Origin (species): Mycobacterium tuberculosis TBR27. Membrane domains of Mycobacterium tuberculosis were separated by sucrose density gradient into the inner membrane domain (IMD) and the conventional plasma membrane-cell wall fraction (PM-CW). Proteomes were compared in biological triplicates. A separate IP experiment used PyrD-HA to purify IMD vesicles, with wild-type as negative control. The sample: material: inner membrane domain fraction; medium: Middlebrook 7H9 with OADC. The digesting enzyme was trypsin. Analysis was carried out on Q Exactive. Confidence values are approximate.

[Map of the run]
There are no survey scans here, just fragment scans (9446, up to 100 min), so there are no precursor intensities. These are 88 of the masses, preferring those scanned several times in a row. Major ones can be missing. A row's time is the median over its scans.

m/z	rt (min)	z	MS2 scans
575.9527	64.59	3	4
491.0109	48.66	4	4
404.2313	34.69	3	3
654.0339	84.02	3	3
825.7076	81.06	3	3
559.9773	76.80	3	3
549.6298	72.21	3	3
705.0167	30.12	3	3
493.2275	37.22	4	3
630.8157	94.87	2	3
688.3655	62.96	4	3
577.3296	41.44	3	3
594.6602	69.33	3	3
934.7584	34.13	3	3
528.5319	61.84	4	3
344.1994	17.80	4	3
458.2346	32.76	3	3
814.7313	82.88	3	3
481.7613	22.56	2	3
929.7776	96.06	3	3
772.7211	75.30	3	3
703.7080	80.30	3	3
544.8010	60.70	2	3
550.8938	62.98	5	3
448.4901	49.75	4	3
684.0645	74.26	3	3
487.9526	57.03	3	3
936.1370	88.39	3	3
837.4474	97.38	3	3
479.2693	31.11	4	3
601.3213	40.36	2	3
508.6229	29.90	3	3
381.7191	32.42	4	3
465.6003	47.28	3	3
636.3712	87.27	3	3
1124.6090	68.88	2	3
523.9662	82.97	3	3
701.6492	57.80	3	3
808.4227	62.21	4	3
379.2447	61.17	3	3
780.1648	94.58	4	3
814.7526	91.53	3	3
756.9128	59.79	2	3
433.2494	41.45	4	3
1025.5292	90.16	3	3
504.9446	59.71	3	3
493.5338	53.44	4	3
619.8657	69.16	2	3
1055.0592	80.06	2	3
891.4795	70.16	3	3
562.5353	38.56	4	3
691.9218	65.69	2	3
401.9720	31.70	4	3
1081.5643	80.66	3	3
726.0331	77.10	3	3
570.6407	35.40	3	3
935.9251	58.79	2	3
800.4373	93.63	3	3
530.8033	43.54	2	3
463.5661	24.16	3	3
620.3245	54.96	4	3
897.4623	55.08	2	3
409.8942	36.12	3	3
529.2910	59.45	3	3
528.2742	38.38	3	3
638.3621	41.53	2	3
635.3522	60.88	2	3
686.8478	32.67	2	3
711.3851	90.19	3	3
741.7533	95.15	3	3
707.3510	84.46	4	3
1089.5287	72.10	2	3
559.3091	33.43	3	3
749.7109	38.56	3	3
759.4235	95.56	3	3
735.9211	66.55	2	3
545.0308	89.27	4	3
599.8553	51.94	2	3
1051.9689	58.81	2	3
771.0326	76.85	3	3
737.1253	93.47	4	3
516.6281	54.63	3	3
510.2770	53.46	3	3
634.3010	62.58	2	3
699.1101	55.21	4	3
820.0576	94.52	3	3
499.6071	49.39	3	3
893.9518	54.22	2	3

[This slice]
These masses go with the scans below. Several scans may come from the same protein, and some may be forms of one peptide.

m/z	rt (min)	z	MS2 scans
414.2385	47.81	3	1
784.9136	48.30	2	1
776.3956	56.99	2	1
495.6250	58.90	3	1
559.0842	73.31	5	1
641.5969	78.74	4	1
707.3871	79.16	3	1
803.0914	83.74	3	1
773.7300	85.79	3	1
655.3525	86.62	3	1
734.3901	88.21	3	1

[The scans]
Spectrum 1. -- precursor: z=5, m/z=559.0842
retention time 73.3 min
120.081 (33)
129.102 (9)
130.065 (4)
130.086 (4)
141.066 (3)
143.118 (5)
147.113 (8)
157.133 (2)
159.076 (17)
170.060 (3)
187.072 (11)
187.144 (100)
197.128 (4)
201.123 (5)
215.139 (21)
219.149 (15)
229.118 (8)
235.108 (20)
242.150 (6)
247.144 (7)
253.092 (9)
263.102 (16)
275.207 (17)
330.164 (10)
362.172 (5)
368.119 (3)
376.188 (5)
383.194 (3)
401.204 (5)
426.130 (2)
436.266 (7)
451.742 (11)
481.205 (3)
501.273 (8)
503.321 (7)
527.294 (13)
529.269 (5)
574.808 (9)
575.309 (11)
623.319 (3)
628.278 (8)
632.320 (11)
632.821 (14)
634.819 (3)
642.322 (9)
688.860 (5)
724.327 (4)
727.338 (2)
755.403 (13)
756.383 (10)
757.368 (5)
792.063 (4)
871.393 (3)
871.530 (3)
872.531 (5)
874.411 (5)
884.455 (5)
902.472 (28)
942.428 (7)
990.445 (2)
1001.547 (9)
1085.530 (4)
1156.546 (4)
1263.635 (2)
Sequence: TLDALTEHGFATGTLDFVFLDHDKK, probability 0.99
Labelled peaks:
120.081 (33) immonium F
129.102 (9) y1-H2O+
130.065 (4) n/a
130.086 (4) y1-NH3+
141.066 (3) int. TG-H2O
143.118 (5) n/a
147.113 (8) y1+
157.133 (2) n/a
159.076 (17) int. TG
170.060 (3) n/a
187.072 (11) int. DA
187.144 (100) a2+
197.128 (4) b2-H2O+
201.123 (5) int. LD-CO
215.139 (21) b2+
219.149 (15) int. FV-CO
229.118 (8) int. LD
235.108 (20) int. DF-CO
242.150 (6) n/a
247.144 (7) int. FV
253.092 (9) int. DH
263.102 (16) int. DF
275.207 (17) y2+
330.164 (10) b3+
362.172 (5) int. DFV
368.119 (3) int. DHD
376.188 (5) int. LDF
383.194 (3) b4-H2O+
401.204 (5) b4+
426.130 (2) n/a
436.266 (7) n/a
451.742 (11) y7++
481.205 (3) int. LDHD
501.273 (8) y8++
503.321 (7) n/a
527.294 (13) y4+
529.269 (5) n/a
574.808 (9) y9++
575.309 (11) y9++ M+1
623.319 (3) y10-H2O++
628.278 (8) n/a
632.320 (11) y10++
632.821 (14) y10++ M+1
634.819 (3) n/a
642.322 (9) y5+
688.860 (5) y11++
724.327 (4) n/a
727.338 (2) n/a
755.403 (13) y6+
756.383 (10) n/a
757.368 (5) n/a
792.063 (4) n/a
871.393 (3) n/a
871.530 (3) n/a
872.531 (5) n/a
874.411 (5) n/a
884.455 (5) y7-H2O+
902.472 (28) y7+
942.428 (7) n/a
990.445 (2) n/a
1001.547 (9) y8+
1085.530 (4) b10+
1156.546 (4) b11+
1263.635 (2) y10+

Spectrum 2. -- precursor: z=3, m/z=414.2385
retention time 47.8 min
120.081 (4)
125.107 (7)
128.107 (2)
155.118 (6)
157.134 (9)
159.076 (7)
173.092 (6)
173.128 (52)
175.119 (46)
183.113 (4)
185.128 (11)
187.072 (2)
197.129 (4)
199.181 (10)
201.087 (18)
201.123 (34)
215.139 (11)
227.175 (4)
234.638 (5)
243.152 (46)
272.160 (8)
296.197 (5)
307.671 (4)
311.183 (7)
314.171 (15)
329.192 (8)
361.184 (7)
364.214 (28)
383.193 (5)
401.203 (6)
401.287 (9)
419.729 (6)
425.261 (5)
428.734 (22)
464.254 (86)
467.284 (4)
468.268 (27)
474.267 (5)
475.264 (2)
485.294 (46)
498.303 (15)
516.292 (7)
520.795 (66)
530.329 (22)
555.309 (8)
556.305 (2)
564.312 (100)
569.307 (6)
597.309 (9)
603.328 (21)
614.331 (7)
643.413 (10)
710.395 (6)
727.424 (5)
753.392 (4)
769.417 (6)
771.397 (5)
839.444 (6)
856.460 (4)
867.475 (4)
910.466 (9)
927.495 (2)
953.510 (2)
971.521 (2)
Sequence: LSIAELEPGRR, probability 0.99
Labelled peaks:
120.081 (4) n/a
125.107 (7) n/a
128.107 (2) n/a
155.118 (6) n/a
157.134 (9) int. IA-CO
159.076 (7) n/a
173.092 (6) int. AE-CO
173.128 (52) a2+
175.119 (46) y1+
183.113 (4) b2-H2O+
185.128 (11) int. IA
187.072 (2) n/a
197.129 (4) n/a
199.181 (10) n/a
201.087 (18) int. AE
201.123 (34) b2+
215.139 (11) n/a
227.175 (4) n/a
234.638 (5) y4-NH3++
243.152 (46) y4++
272.160 (8) int. SIA
296.197 (5) b3-H2O+
307.671 (4) y5++
311.183 (7) int. PGR
314.171 (15) int. IAE
329.192 (8) n/a
361.184 (7) n/a
364.214 (28) y6++
383.193 (5) n/a
401.203 (6) int. SIAE
401.287 (9) n/a
419.729 (6) y7-H2O++
425.261 (5) n/a
428.734 (22) y7++
464.254 (86) y8++
467.284 (4) y4-H2O+
468.268 (27) y4-NH3+
474.267 (5) n/a
475.264 (2) n/a
485.294 (46) y4+
498.303 (15) n/a
516.292 (7) n/a
520.795 (66) y9++
530.329 (22) n/a
555.309 (8) y10-H2O++
556.305 (2) n/a
564.312 (100) y10++
569.307 (6) n/a
597.309 (9) y5-NH3+
603.328 (21) n/a
614.331 (7) y5+
643.413 (10) n/a
710.395 (6) y6-NH3+
727.424 (5) y6+
753.392 (4) n/a
769.417 (6) n/a
771.397 (5) n/a
839.444 (6) y7-NH3+
856.460 (4) y7+
867.475 (4) n/a
910.466 (9) n/a
927.495 (2) y8+
953.510 (2) n/a
971.521 (2) n/a

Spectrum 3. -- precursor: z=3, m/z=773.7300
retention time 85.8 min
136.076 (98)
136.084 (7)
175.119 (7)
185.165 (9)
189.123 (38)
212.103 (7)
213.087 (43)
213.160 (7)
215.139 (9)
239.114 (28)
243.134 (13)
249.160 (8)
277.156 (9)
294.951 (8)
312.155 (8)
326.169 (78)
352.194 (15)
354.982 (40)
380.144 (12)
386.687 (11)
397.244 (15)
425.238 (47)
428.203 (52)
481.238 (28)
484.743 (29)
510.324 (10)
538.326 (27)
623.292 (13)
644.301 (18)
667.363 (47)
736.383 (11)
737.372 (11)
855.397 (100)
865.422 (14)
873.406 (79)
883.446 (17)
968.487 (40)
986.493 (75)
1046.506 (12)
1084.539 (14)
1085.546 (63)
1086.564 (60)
Sequence: THLEYQTLVPDLVLESEYLG, probability 0.90
Labelled peaks:
136.076 (98) immonium Y
136.084 (7) n/a
175.119 (7) n/a
185.165 (9) int. LV-CO
189.123 (38) y2+
212.103 (7) n/a
213.087 (43) int. PD
213.160 (7) int. LV
215.139 (9) int. TL
239.114 (28) b2+
243.134 (13) int. LE
249.160 (8) int. YL-CO
277.156 (9) int. YL
294.951 (8) n/a
312.155 (8) int. VPD
326.169 (78) int. PDL
352.194 (15) b3+
354.982 (40) n/a
380.144 (12) int. SEY
386.687 (11) b6++
397.244 (15) n/a
425.238 (47) int. LVPD
428.203 (52) b7-H2O++
481.238 (28) b4+
484.743 (29) b8-H2O++
510.324 (10) n/a
538.326 (27) int. PDLVL
623.292 (13) n/a
644.301 (18) b5+
667.363 (47) int. PDLVLE
736.383 (11) n/a
737.372 (11) n/a
855.397 (100) b7-H2O+
865.422 (14) n/a
873.406 (79) b7+
883.446 (17) n/a
968.487 (40) b8-H2O+
986.493 (75) b8+
1046.506 (12) n/a
1084.539 (14) n/a
1085.546 (63) b9+
1086.564 (60) b9+ M+1

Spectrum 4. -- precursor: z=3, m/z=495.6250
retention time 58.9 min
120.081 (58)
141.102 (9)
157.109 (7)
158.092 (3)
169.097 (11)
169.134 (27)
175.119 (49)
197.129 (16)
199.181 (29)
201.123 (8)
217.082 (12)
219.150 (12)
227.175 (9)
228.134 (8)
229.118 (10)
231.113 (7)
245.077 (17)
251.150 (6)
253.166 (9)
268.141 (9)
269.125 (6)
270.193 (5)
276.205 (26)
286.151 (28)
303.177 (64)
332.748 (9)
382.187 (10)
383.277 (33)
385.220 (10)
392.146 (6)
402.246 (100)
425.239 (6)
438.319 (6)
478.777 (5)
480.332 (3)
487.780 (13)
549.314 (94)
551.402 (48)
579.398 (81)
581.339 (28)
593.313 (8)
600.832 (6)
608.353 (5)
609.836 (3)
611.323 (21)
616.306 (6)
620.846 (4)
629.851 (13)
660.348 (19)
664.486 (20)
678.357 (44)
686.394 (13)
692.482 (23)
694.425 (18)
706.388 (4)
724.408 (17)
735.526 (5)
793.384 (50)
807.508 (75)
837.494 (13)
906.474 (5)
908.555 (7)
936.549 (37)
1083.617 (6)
Sequence: LLRPVLDEFVQR, probability 0.99
Labelled peaks:
120.081 (58) immonium F
141.102 (9) n/a
157.109 (7) y1-H2O+
158.092 (3) y1-NH3+
169.097 (11) n/a
169.134 (27) int. PV-CO
175.119 (49) y1+
197.129 (16) int. PV
199.181 (29) a2+
201.123 (8) int. LD-CO
217.082 (12) int. DE-CO
219.150 (12) n/a
227.175 (9) b2+
228.134 (8) int. VQ
229.118 (10) int. LD
231.113 (7) n/a
245.077 (17) int. DE
251.150 (6) n/a
253.166 (9) n/a
268.141 (9) n/a
269.125 (6) n/a
270.193 (5) int. LR
276.205 (26) n/a
286.151 (28) y2-NH3+
303.177 (64) y2+
332.748 (9) n/a
382.187 (10) n/a
383.277 (33) b3+
385.220 (10) y3-NH3+
392.146 (6) int. DEF
402.246 (100) y3+
425.239 (6) int. PVLD
438.319 (6) n/a
478.777 (5) n/a
480.332 (3) b4+
487.780 (13) n/a
549.314 (94) y4+
551.402 (48) a5+
579.398 (81) b5+
581.339 (28) n/a
593.313 (8) n/a
600.832 (6) n/a
608.353 (5) n/a
609.836 (3) n/a
611.323 (21) n/a
616.306 (6) n/a
620.846 (4) y10-H2O++
629.851 (13) y10++
660.348 (19) y5-H2O+
664.486 (20) a6+
678.357 (44) y5+
686.394 (13) y11++
692.482 (23) b6+
694.425 (18) n/a
706.388 (4) n/a
724.408 (17) n/a
735.526 (5) n/a
793.384 (50) y6+
807.508 (75) b7+
837.494 (13) n/a
906.474 (5) y7+
908.555 (7) a8+
936.549 (37) b8+
1083.617 (6) b9+

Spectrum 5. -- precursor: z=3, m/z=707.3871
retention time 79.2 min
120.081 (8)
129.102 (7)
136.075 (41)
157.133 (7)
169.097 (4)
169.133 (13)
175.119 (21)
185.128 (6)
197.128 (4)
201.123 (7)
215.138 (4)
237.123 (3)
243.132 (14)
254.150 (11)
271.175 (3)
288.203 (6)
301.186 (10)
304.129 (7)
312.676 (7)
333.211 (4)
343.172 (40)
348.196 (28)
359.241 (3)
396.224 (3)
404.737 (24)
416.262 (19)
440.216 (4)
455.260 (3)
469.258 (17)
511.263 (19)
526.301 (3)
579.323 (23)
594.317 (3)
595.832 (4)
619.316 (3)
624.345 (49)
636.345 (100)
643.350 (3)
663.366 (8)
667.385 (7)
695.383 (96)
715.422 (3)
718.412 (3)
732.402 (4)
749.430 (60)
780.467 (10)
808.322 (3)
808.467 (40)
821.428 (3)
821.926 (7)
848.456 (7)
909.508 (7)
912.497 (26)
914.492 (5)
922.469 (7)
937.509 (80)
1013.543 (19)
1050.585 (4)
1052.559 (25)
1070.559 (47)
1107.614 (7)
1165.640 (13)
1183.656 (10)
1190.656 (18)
Sequence: RADPALALELGTYLGYGALR, probability 0.99
Labelled peaks:
120.081 (8) n/a
129.102 (7) n/a
136.075 (41) immonium Y
157.133 (7) int. AL-CO
169.097 (4) int. PA
169.133 (13) n/a
175.119 (21) y1+
185.128 (6) int. AL
197.128 (4) n/a
201.123 (7) n/a
215.138 (4) int. LE-CO
237.123 (3) n/a
243.132 (14) int. LE
254.150 (11) n/a
271.175 (3) y2-NH3+
288.203 (6) y2+
301.186 (10) n/a
304.129 (7) n/a
312.676 (7) b6++
333.211 (4) n/a
343.172 (40) b3+
348.196 (28) b7++
359.241 (3) y3+
396.224 (3) b8-NH3++
404.737 (24) b8++
416.262 (19) y4+
440.216 (4) n/a
455.260 (3) n/a
469.258 (17) b9++
511.263 (19) b5+
526.301 (3) n/a
579.323 (23) y5+
594.317 (3) n/a
595.832 (4) b12-H2O++
619.316 (3) y6-NH3+
624.345 (49) b6+
636.345 (100) y6+
643.350 (3) n/a
663.366 (8) n/a
667.385 (7) a7+
695.383 (96) b7+
715.422 (3) n/a
718.412 (3) n/a
732.402 (4) y7-NH3+
749.430 (60) y7+
780.467 (10) a8+
808.322 (3) n/a
808.467 (40) b8+
821.428 (3) n/a
821.926 (7) n/a
848.456 (7) n/a
909.508 (7) a9+
912.497 (26) y8+
914.492 (5) n/a
922.469 (7) n/a
937.509 (80) b9+
1013.543 (19) y9+
1050.585 (4) b10+
1052.559 (25) y10-H2O+
1070.559 (47) y10+
1107.614 (7) b11+
1165.640 (13) y11-H2O+
1183.656 (10) y11+
1190.656 (18) b12-H2O+

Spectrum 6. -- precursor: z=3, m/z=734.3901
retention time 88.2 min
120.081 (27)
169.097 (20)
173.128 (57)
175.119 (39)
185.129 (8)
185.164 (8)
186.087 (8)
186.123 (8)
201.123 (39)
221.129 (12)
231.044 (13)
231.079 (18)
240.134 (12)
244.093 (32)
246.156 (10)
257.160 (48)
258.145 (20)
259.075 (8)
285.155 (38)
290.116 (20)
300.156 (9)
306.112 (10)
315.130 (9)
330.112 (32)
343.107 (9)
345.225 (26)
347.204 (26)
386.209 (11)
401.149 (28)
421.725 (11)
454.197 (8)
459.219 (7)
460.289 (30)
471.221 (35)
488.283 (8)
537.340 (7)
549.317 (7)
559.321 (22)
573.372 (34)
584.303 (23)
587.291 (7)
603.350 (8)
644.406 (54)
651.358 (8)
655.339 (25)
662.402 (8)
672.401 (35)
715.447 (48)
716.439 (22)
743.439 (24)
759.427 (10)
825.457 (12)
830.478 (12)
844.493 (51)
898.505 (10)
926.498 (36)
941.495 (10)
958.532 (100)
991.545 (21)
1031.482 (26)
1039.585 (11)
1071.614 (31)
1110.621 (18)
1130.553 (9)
Sequence: TVGMTGADLANVINEAALLTAR, probability 0.99
Labelled peaks:
120.081 (27) n/a
169.097 (20) n/a
173.128 (57) a2+
175.119 (39) y1+
185.129 (8) int. LA
185.164 (8) n/a
186.087 (8) int. AN
186.123 (8) n/a
201.123 (39) b2+
221.129 (12) n/a
231.044 (13) n/a
231.079 (18) n/a
240.134 (12) b3-H2O+
244.093 (32) int. NE
246.156 (10) y2+
257.160 (48) n/a
258.145 (20) b3+
259.075 (8) n/a
285.155 (38) int. ANV
290.116 (20) int. GMT
300.156 (9) int. ADL
306.112 (10) n/a
315.130 (9) int. NEA
330.112 (32) n/a
343.107 (9) n/a
345.225 (26) n/a
347.204 (26) y3+
386.209 (11) n/a
401.149 (28) n/a
421.725 (11) n/a
454.197 (8) n/a
459.219 (7) n/a
460.289 (30) y4+
471.221 (35) n/a
488.283 (8) n/a
537.340 (7) n/a
549.317 (7) n/a
559.321 (22) n/a
573.372 (34) y5+
584.303 (23) n/a
587.291 (7) n/a
603.350 (8) n/a
644.406 (54) y6+
651.358 (8) n/a
655.339 (25) n/a
662.402 (8) n/a
672.401 (35) n/a
715.447 (48) y7+
716.439 (22) y7+ M+1
743.439 (24) n/a
759.427 (10) n/a
825.457 (12) n/a
830.478 (12) n/a
844.493 (51) y8+
898.505 (10) n/a
926.498 (36) n/a
941.495 (10) n/a
958.532 (100) y9+
991.545 (21) n/a
1031.482 (26) b11+
1039.585 (11) n/a
1071.614 (31) y10+
1110.621 (18) n/a
1130.553 (9) b12+

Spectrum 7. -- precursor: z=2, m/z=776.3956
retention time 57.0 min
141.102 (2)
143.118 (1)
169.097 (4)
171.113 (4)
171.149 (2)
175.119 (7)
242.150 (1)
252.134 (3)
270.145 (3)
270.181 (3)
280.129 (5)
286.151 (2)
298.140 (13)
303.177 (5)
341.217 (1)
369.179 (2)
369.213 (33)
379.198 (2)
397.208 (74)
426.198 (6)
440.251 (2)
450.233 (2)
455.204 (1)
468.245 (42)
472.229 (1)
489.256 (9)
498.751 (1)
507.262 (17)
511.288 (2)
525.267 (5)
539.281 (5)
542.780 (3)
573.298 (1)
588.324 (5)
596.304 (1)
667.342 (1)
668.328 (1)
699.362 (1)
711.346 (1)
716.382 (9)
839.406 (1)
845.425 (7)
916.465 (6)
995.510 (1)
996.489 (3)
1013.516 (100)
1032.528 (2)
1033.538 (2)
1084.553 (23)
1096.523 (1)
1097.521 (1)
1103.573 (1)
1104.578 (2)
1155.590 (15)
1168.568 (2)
Sequence: [Gln->pyro-Glu]-QSVVAAPAEQVWQR, probability 0.99
Labelled peaks:
141.102 (2) int. AP-CO
143.118 (1) int. VA-CO
169.097 (4) int. AP
171.113 (4) int. VA
171.149 (2) n/a
175.119 (7) y1+
242.150 (1) int. VAA
252.134 (3) n/a
270.145 (3) a3+
270.181 (3) int. VVA
280.129 (5) b3-H2O+
286.151 (2) y2-NH3+
298.140 (13) b3+
303.177 (5) y2+
341.217 (1) int. VVAA
369.179 (2) int. APAE
369.213 (33) a4+
379.198 (2) b4-H2O+
397.208 (74) b4+
426.198 (6) int. PAEQ
440.251 (2) a5+
450.233 (2) b5-H2O+
455.204 (1) n/a
468.245 (42) b5+
472.229 (1) y3-NH3+
489.256 (9) y3+
498.751 (1) y8-NH3++
507.262 (17) y8++
511.288 (2) a6+
525.267 (5) int. PAEQV
539.281 (5) b6+
542.780 (3) y9++
573.298 (1) n/a
588.324 (5) y4+
596.304 (1) n/a
667.342 (1) n/a
668.328 (1) n/a
699.362 (1) y5-NH3+
711.346 (1) int. PAEQVW
716.382 (9) y5+
839.406 (1) n/a
845.425 (7) y6+
916.465 (6) y7+
995.510 (1) y8-H2O+
996.489 (3) y8-NH3+
1013.516 (100) y8+
1032.528 (2) n/a
1033.538 (2) n/a
1084.553 (23) y9+
1096.523 (1) n/a
1097.521 (1) n/a
1103.573 (1) n/a
1104.578 (2) n/a
1155.590 (15) y10+
1168.568 (2) n/a

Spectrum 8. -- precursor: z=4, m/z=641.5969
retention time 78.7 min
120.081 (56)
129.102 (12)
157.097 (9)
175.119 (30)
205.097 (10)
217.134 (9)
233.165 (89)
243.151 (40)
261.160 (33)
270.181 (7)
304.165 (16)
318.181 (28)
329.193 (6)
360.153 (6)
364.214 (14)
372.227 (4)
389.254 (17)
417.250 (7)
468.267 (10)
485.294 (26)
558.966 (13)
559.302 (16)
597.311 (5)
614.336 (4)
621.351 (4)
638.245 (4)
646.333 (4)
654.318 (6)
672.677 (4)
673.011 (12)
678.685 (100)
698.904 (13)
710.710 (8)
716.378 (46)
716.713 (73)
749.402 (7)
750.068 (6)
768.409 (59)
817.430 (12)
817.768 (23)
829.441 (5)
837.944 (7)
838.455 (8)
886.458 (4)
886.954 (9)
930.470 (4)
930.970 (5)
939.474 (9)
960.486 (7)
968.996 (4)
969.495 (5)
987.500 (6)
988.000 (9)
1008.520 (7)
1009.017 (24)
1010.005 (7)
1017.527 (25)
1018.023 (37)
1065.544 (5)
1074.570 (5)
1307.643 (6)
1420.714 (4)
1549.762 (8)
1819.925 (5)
Compared with scan 2, the neutral mass is about 1322.66 Da heavier. The peaks in common include that scan's y1+, y4+, y4++, y5+ and y6++. Moved by the same mass, divided by the ion's charge: that scan's y5++ to 968.996 (y16++ here).
Sequence: LFGVLPFDYDRLSIAELEPGRR, probability 0.99
Labelled peaks:
120.081 (56) immonium F
129.102 (12) int. GV-CO
157.097 (9) int. GV
175.119 (30) y1+
205.097 (10) int. FG
217.134 (9) n/a
233.165 (89) a2+
243.151 (40) y4++
261.160 (33) b2+
270.181 (7) int. GVL
304.165 (16) int. FGV
318.181 (28) b3+
329.193 (6) n/a
360.153 (6) int. PFD
364.214 (14) y6++
372.227 (4) n/a
389.254 (17) a4+
417.250 (7) b4+
468.267 (10) y4-NH3+
485.294 (26) y4+
558.966 (13) y14+++
559.302 (16) y14+++ M+1
597.311 (5) y15+++
614.336 (4) y5+
621.351 (4) n/a
638.245 (4) int. PFDYD
646.333 (4) y16+++
654.318 (6) n/a
672.677 (4) n/a
673.011 (12) n/a
678.685 (100) y17+++
698.904 (13) y12++
710.710 (8) n/a
716.378 (46) y18+++
716.713 (73) y18+++ M+1
749.402 (7) y19+++
750.068 (6) n/a
768.409 (59) y20+++
817.430 (12) y21+++
817.768 (23) y21+++ M+1
829.441 (5) y14-NH3++
837.944 (7) y14++
838.455 (8) y7-H2O+
886.458 (4) y15-H2O++
886.954 (9) y15-NH3++
930.470 (4) n/a
930.970 (5) n/a
939.474 (9) n/a
960.486 (7) y16-NH3++
968.996 (4) y16++
969.495 (5) y16++ M+1
987.500 (6) n/a
988.000 (9) n/a
1008.520 (7) y17-H2O++
1009.017 (24) y17-NH3++
1010.005 (7) n/a
1017.527 (25) y17++
1018.023 (37) y17++ M+1
1065.544 (5) y18-NH3++
1074.570 (5) n/a
1307.643 (6) n/a
1420.714 (4) n/a
1549.762 (8) n/a
1819.925 (5) b16-NH3+

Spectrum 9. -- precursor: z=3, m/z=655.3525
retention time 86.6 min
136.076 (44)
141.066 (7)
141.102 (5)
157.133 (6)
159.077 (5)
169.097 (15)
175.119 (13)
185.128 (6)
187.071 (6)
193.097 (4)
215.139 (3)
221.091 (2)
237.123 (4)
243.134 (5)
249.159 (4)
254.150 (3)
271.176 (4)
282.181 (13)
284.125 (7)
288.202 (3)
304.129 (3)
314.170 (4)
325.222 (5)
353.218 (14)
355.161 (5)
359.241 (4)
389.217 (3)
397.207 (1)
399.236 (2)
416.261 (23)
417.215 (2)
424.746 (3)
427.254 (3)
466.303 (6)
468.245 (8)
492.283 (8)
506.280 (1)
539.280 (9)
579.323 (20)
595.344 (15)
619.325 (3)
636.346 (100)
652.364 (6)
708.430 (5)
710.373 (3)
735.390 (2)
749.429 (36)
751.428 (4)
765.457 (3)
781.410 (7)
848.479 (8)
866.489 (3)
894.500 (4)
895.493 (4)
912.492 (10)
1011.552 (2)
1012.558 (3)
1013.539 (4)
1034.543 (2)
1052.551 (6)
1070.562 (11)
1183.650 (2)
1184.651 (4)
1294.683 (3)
Compared with scan 5, this peptide measures about 156.10 Da lighter. Shared peaks include scan 5's y4+, y5+, y6+, y7+, y8+, y9+, y10+ and y11+. Moved by the same mass: scan 5's b3+ to 187.071 (b2+ here), b5+ to 355.161 (b4+ here), b6+ to 468.245 (b5+ here), b7+ to 539.280 (b6+ here), b8+ to 652.364 (b7+ here).
Sequence: ADPALALELGTYLGYGALR, probability 0.99
Labelled peaks:
136.076 (44) immonium Y
141.066 (7) n/a
141.102 (5) int. PA-CO
157.133 (6) int. AL-CO
159.077 (5) a2+
169.097 (15) int. PA
175.119 (13) y1+
185.128 (6) int. AL
187.071 (6) b2+
193.097 (4) int. GY-CO
215.139 (3) int. LE-CO
221.091 (2) int. GY
237.123 (4) n/a
243.134 (5) int. LE
249.159 (4) n/a
254.150 (3) n/a
271.176 (4) y2-NH3+
282.181 (13) int. PAL
284.125 (7) b3+
288.202 (3) y2+
304.129 (3) n/a
314.170 (4) int. ALE
325.222 (5) n/a
353.218 (14) int. PALA
355.161 (5) b4+
359.241 (4) y3+
389.217 (3) n/a
397.207 (1) int. DPAL
399.236 (2) y4-NH3+
416.261 (23) y4+
417.215 (2) n/a
424.746 (3) n/a
427.254 (3) int. LALE
466.303 (6) int. PALAL
468.245 (8) b5+
492.283 (8) n/a
506.280 (1) n/a
539.280 (9) b6+
579.323 (20) y5+
595.344 (15) int. PALALE
619.325 (3) y6-NH3+
636.346 (100) y6+
652.364 (6) b7+
708.430 (5) n/a
710.373 (3) n/a
735.390 (2) n/a
749.429 (36) y7+
751.428 (4) n/a
765.457 (3) n/a
781.410 (7) b8+
848.479 (8) n/a
866.489 (3) a9+
894.500 (4) b9+
895.493 (4) b9+ M+1
912.492 (10) y8+
1011.552 (2) n/a
1012.558 (3) n/a
1013.539 (4) y9+
1034.543 (2) b11-H2O+
1052.551 (6) b11+
1070.562 (11) y10+
1183.650 (2) y11+
1184.651 (4) n/a
1294.683 (3) y12-H2O+

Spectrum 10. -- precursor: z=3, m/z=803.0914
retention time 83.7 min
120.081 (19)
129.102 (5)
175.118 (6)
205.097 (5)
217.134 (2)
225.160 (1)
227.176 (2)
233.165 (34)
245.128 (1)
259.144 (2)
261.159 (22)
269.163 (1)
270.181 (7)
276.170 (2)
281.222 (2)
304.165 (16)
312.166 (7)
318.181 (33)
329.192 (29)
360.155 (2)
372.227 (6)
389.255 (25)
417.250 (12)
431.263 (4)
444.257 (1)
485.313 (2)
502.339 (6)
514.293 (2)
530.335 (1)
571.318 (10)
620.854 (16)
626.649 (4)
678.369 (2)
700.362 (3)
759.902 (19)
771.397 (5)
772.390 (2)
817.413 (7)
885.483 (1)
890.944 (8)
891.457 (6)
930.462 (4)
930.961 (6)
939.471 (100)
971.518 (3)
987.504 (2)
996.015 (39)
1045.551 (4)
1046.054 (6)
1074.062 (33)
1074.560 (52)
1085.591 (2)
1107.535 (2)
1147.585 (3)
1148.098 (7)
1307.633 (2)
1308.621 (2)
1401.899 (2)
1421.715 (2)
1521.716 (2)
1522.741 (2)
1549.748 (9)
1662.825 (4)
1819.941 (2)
Relative to scan 8, this peptide measures about 156.11 Da lighter. Recurring here: scan 8's b2+, b3+, b4+ and y1+. Shifted by that mass, divided by the ion's charge: that scan's y4+ to 329.192 (y3+ here), y12++ to 620.854 (y11++ here), y14++ to 759.902 (y13++ here), y16++ to 890.944 (y15++ here), y17++ to 939.471 (y16++ here).
Sequence: LFGVLPFDYDRLSIAELEPGR, probability 0.99
Labelled peaks:
120.081 (19) immonium F
129.102 (5) n/a
175.118 (6) y1+
205.097 (5) int. FG
217.134 (2) int. PF-CO
225.160 (1) n/a
227.176 (2) n/a
233.165 (34) a2+
245.128 (1) int. PF
259.144 (2) n/a
261.159 (22) b2+
269.163 (1) n/a
270.181 (7) int. GVL
276.170 (2) n/a
281.222 (2) n/a
304.165 (16) int. FGV
312.166 (7) y3-NH3+
318.181 (33) b3+
329.192 (29) y3+
360.155 (2) int. PFD
372.227 (6) n/a
389.255 (25) a4+
417.250 (12) b4+
431.263 (4) n/a
444.257 (1) n/a
485.313 (2) n/a
502.339 (6) a5+
514.293 (2) n/a
530.335 (1) b5+
571.318 (10) y5+
620.854 (16) y11++
626.649 (4) n/a
678.369 (2) y12++
700.362 (3) y6+
759.902 (19) y13++
771.397 (5) y7+
772.390 (2) y7+ M+1
817.413 (7) y14++
885.483 (1) n/a
890.944 (8) y15++
891.457 (6) y15++ M+1
930.462 (4) y16-H2O++
930.961 (6) y16-NH3++
939.471 (100) y16++
971.518 (3) y9+
987.504 (2) y17-NH3++
996.015 (39) y17++
1045.551 (4) y18++
1046.054 (6) y18++ M+1
1074.062 (33) y19++
1074.560 (52) y19++ M+1
1085.591 (2) n/a
1107.535 (2) n/a
1147.585 (3) y20++
1148.098 (7) y20++ M+1
1307.633 (2) n/a
1308.621 (2) n/a
1401.899 (2) n/a
1421.715 (2) n/a
1521.716 (2) n/a
1522.741 (2) n/a
1549.748 (9) n/a
1662.825 (4) n/a
1819.941 (2) b16-NH3+

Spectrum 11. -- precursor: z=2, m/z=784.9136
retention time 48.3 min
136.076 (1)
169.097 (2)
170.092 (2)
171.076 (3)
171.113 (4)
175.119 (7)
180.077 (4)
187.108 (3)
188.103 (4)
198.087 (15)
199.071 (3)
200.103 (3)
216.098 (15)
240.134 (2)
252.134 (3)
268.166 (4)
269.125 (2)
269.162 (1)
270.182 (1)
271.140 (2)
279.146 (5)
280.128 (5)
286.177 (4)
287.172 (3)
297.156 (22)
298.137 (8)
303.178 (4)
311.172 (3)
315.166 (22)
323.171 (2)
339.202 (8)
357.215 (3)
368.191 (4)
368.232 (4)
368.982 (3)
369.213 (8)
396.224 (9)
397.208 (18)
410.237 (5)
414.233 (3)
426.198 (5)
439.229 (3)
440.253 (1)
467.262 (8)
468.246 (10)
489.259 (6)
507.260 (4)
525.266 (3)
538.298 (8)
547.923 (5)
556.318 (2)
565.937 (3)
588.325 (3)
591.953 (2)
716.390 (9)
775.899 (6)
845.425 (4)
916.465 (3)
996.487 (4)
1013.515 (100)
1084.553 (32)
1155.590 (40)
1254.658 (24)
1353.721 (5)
Against scan 7, the neutral mass is about 17.04 Da heavier. Shared peaks include that scan's y4+, y5+, y6+, y7+, y8+, y8++, y9+ and y10+. Moved by the same mass: that scan's b4+ to 414.233.
Sequence: QSVVAAPAEQVWQR, probability 0.99
Labelled peaks:
136.076 (1) n/a
169.097 (2) int. AP
170.092 (2) n/a
171.076 (3) n/a
171.113 (4) int. VA
175.119 (7) y1+
180.077 (4) n/a
187.108 (3) int. SV
188.103 (4) a2+
198.087 (15) b2-H2O+
199.071 (3) b2-NH3+
200.103 (3) n/a
216.098 (15) b2+
240.134 (2) int. AAP
252.134 (3) n/a
268.166 (4) int. SVV-H2O
269.125 (2) n/a
269.162 (1) n/a
270.182 (1) int. VVA
271.140 (2) n/a
279.146 (5) n/a
280.128 (5) n/a
286.177 (4) int. SVV
287.172 (3) a3+
297.156 (22) b3-H2O+
298.137 (8) b3-NH3+
303.178 (4) y2+
311.172 (3) int. AAPA
315.166 (22) b3+
323.171 (2) n/a
339.202 (8) int. VAAP
357.215 (3) int. SVVA
368.191 (4) n/a
368.232 (4) n/a
368.982 (3) n/a
369.213 (8) n/a
396.224 (9) b4-H2O+
397.208 (18) b4-NH3+
410.237 (5) n/a
414.233 (3) b4+
426.198 (5) int. PAEQ
439.229 (3) n/a
440.253 (1) n/a
467.262 (8) b5-H2O+
468.246 (10) b5-NH3+
489.259 (6) y3+
507.260 (4) y8++
525.266 (3) int. PAEQV
538.298 (8) b6-H2O+
547.923 (5) n/a
556.318 (2) n/a
565.937 (3) n/a
588.325 (3) y4+
591.953 (2) n/a
716.390 (9) y5+
775.899 (6) parent-H2O++
845.425 (4) y6+
916.465 (3) y7+
996.487 (4) y8-NH3+
1013.515 (100) y8+
1084.553 (32) y9+
1155.590 (40) y10+
1254.658 (24) y11+
1353.721 (5) y12+

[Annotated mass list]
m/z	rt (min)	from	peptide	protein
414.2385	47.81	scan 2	LSIAELEPGRR	Uncharacterized conserved protein (A0A916P7Y9)
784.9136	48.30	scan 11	QSVVAAPAEQVWQR	Uncharacterized conserved protein (A0A916P7Y9)
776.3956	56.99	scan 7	[Gln->pyro-Glu]-QSVVAAPAEQVWQR	Uncharacterized conserved protein (A0A916P7Y9)
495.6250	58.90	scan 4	LLRPVLDEFVQR	DNA-binding protein (A0A045J1W8)
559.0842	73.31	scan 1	TLDALTEHGFATGTLDFVFLDHDKK	Rv1703c
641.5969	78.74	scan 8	LFGVLPFDYDRLSIAELEPGRR	Uncharacterized conserved protein (A0A916P7Y9)
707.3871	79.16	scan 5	RADPALALELGTYLGYGALR	Rv1703c
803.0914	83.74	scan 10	LFGVLPFDYDRLSIAELEPGR	Uncharacterized conserved protein (A0A916P7Y9)
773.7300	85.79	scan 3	THLEYQTLVPDLVLESEYLG	Rv1703c
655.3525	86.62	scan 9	ADPALALELGTYLGYGALR	Rv1703c
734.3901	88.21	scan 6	TVGMTGADLANVINEAALLTAR	ftsH

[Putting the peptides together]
- Scans 1, 3, 5 and 9: 4 peptides of Probable O-methyltransferase Rv1703c (Rv1703c, L0TAD5). These scans cover residues 69-88, 137-161 and 214-233 of its 233 residues.
- Scans 2, 7, 8, 10 and 11: 4 peptides of Uncharacterized conserved protein (ERS007739_02049, A0A916P7Y9). These scans cover residues 13-26 and 70-91 of its 161 residues.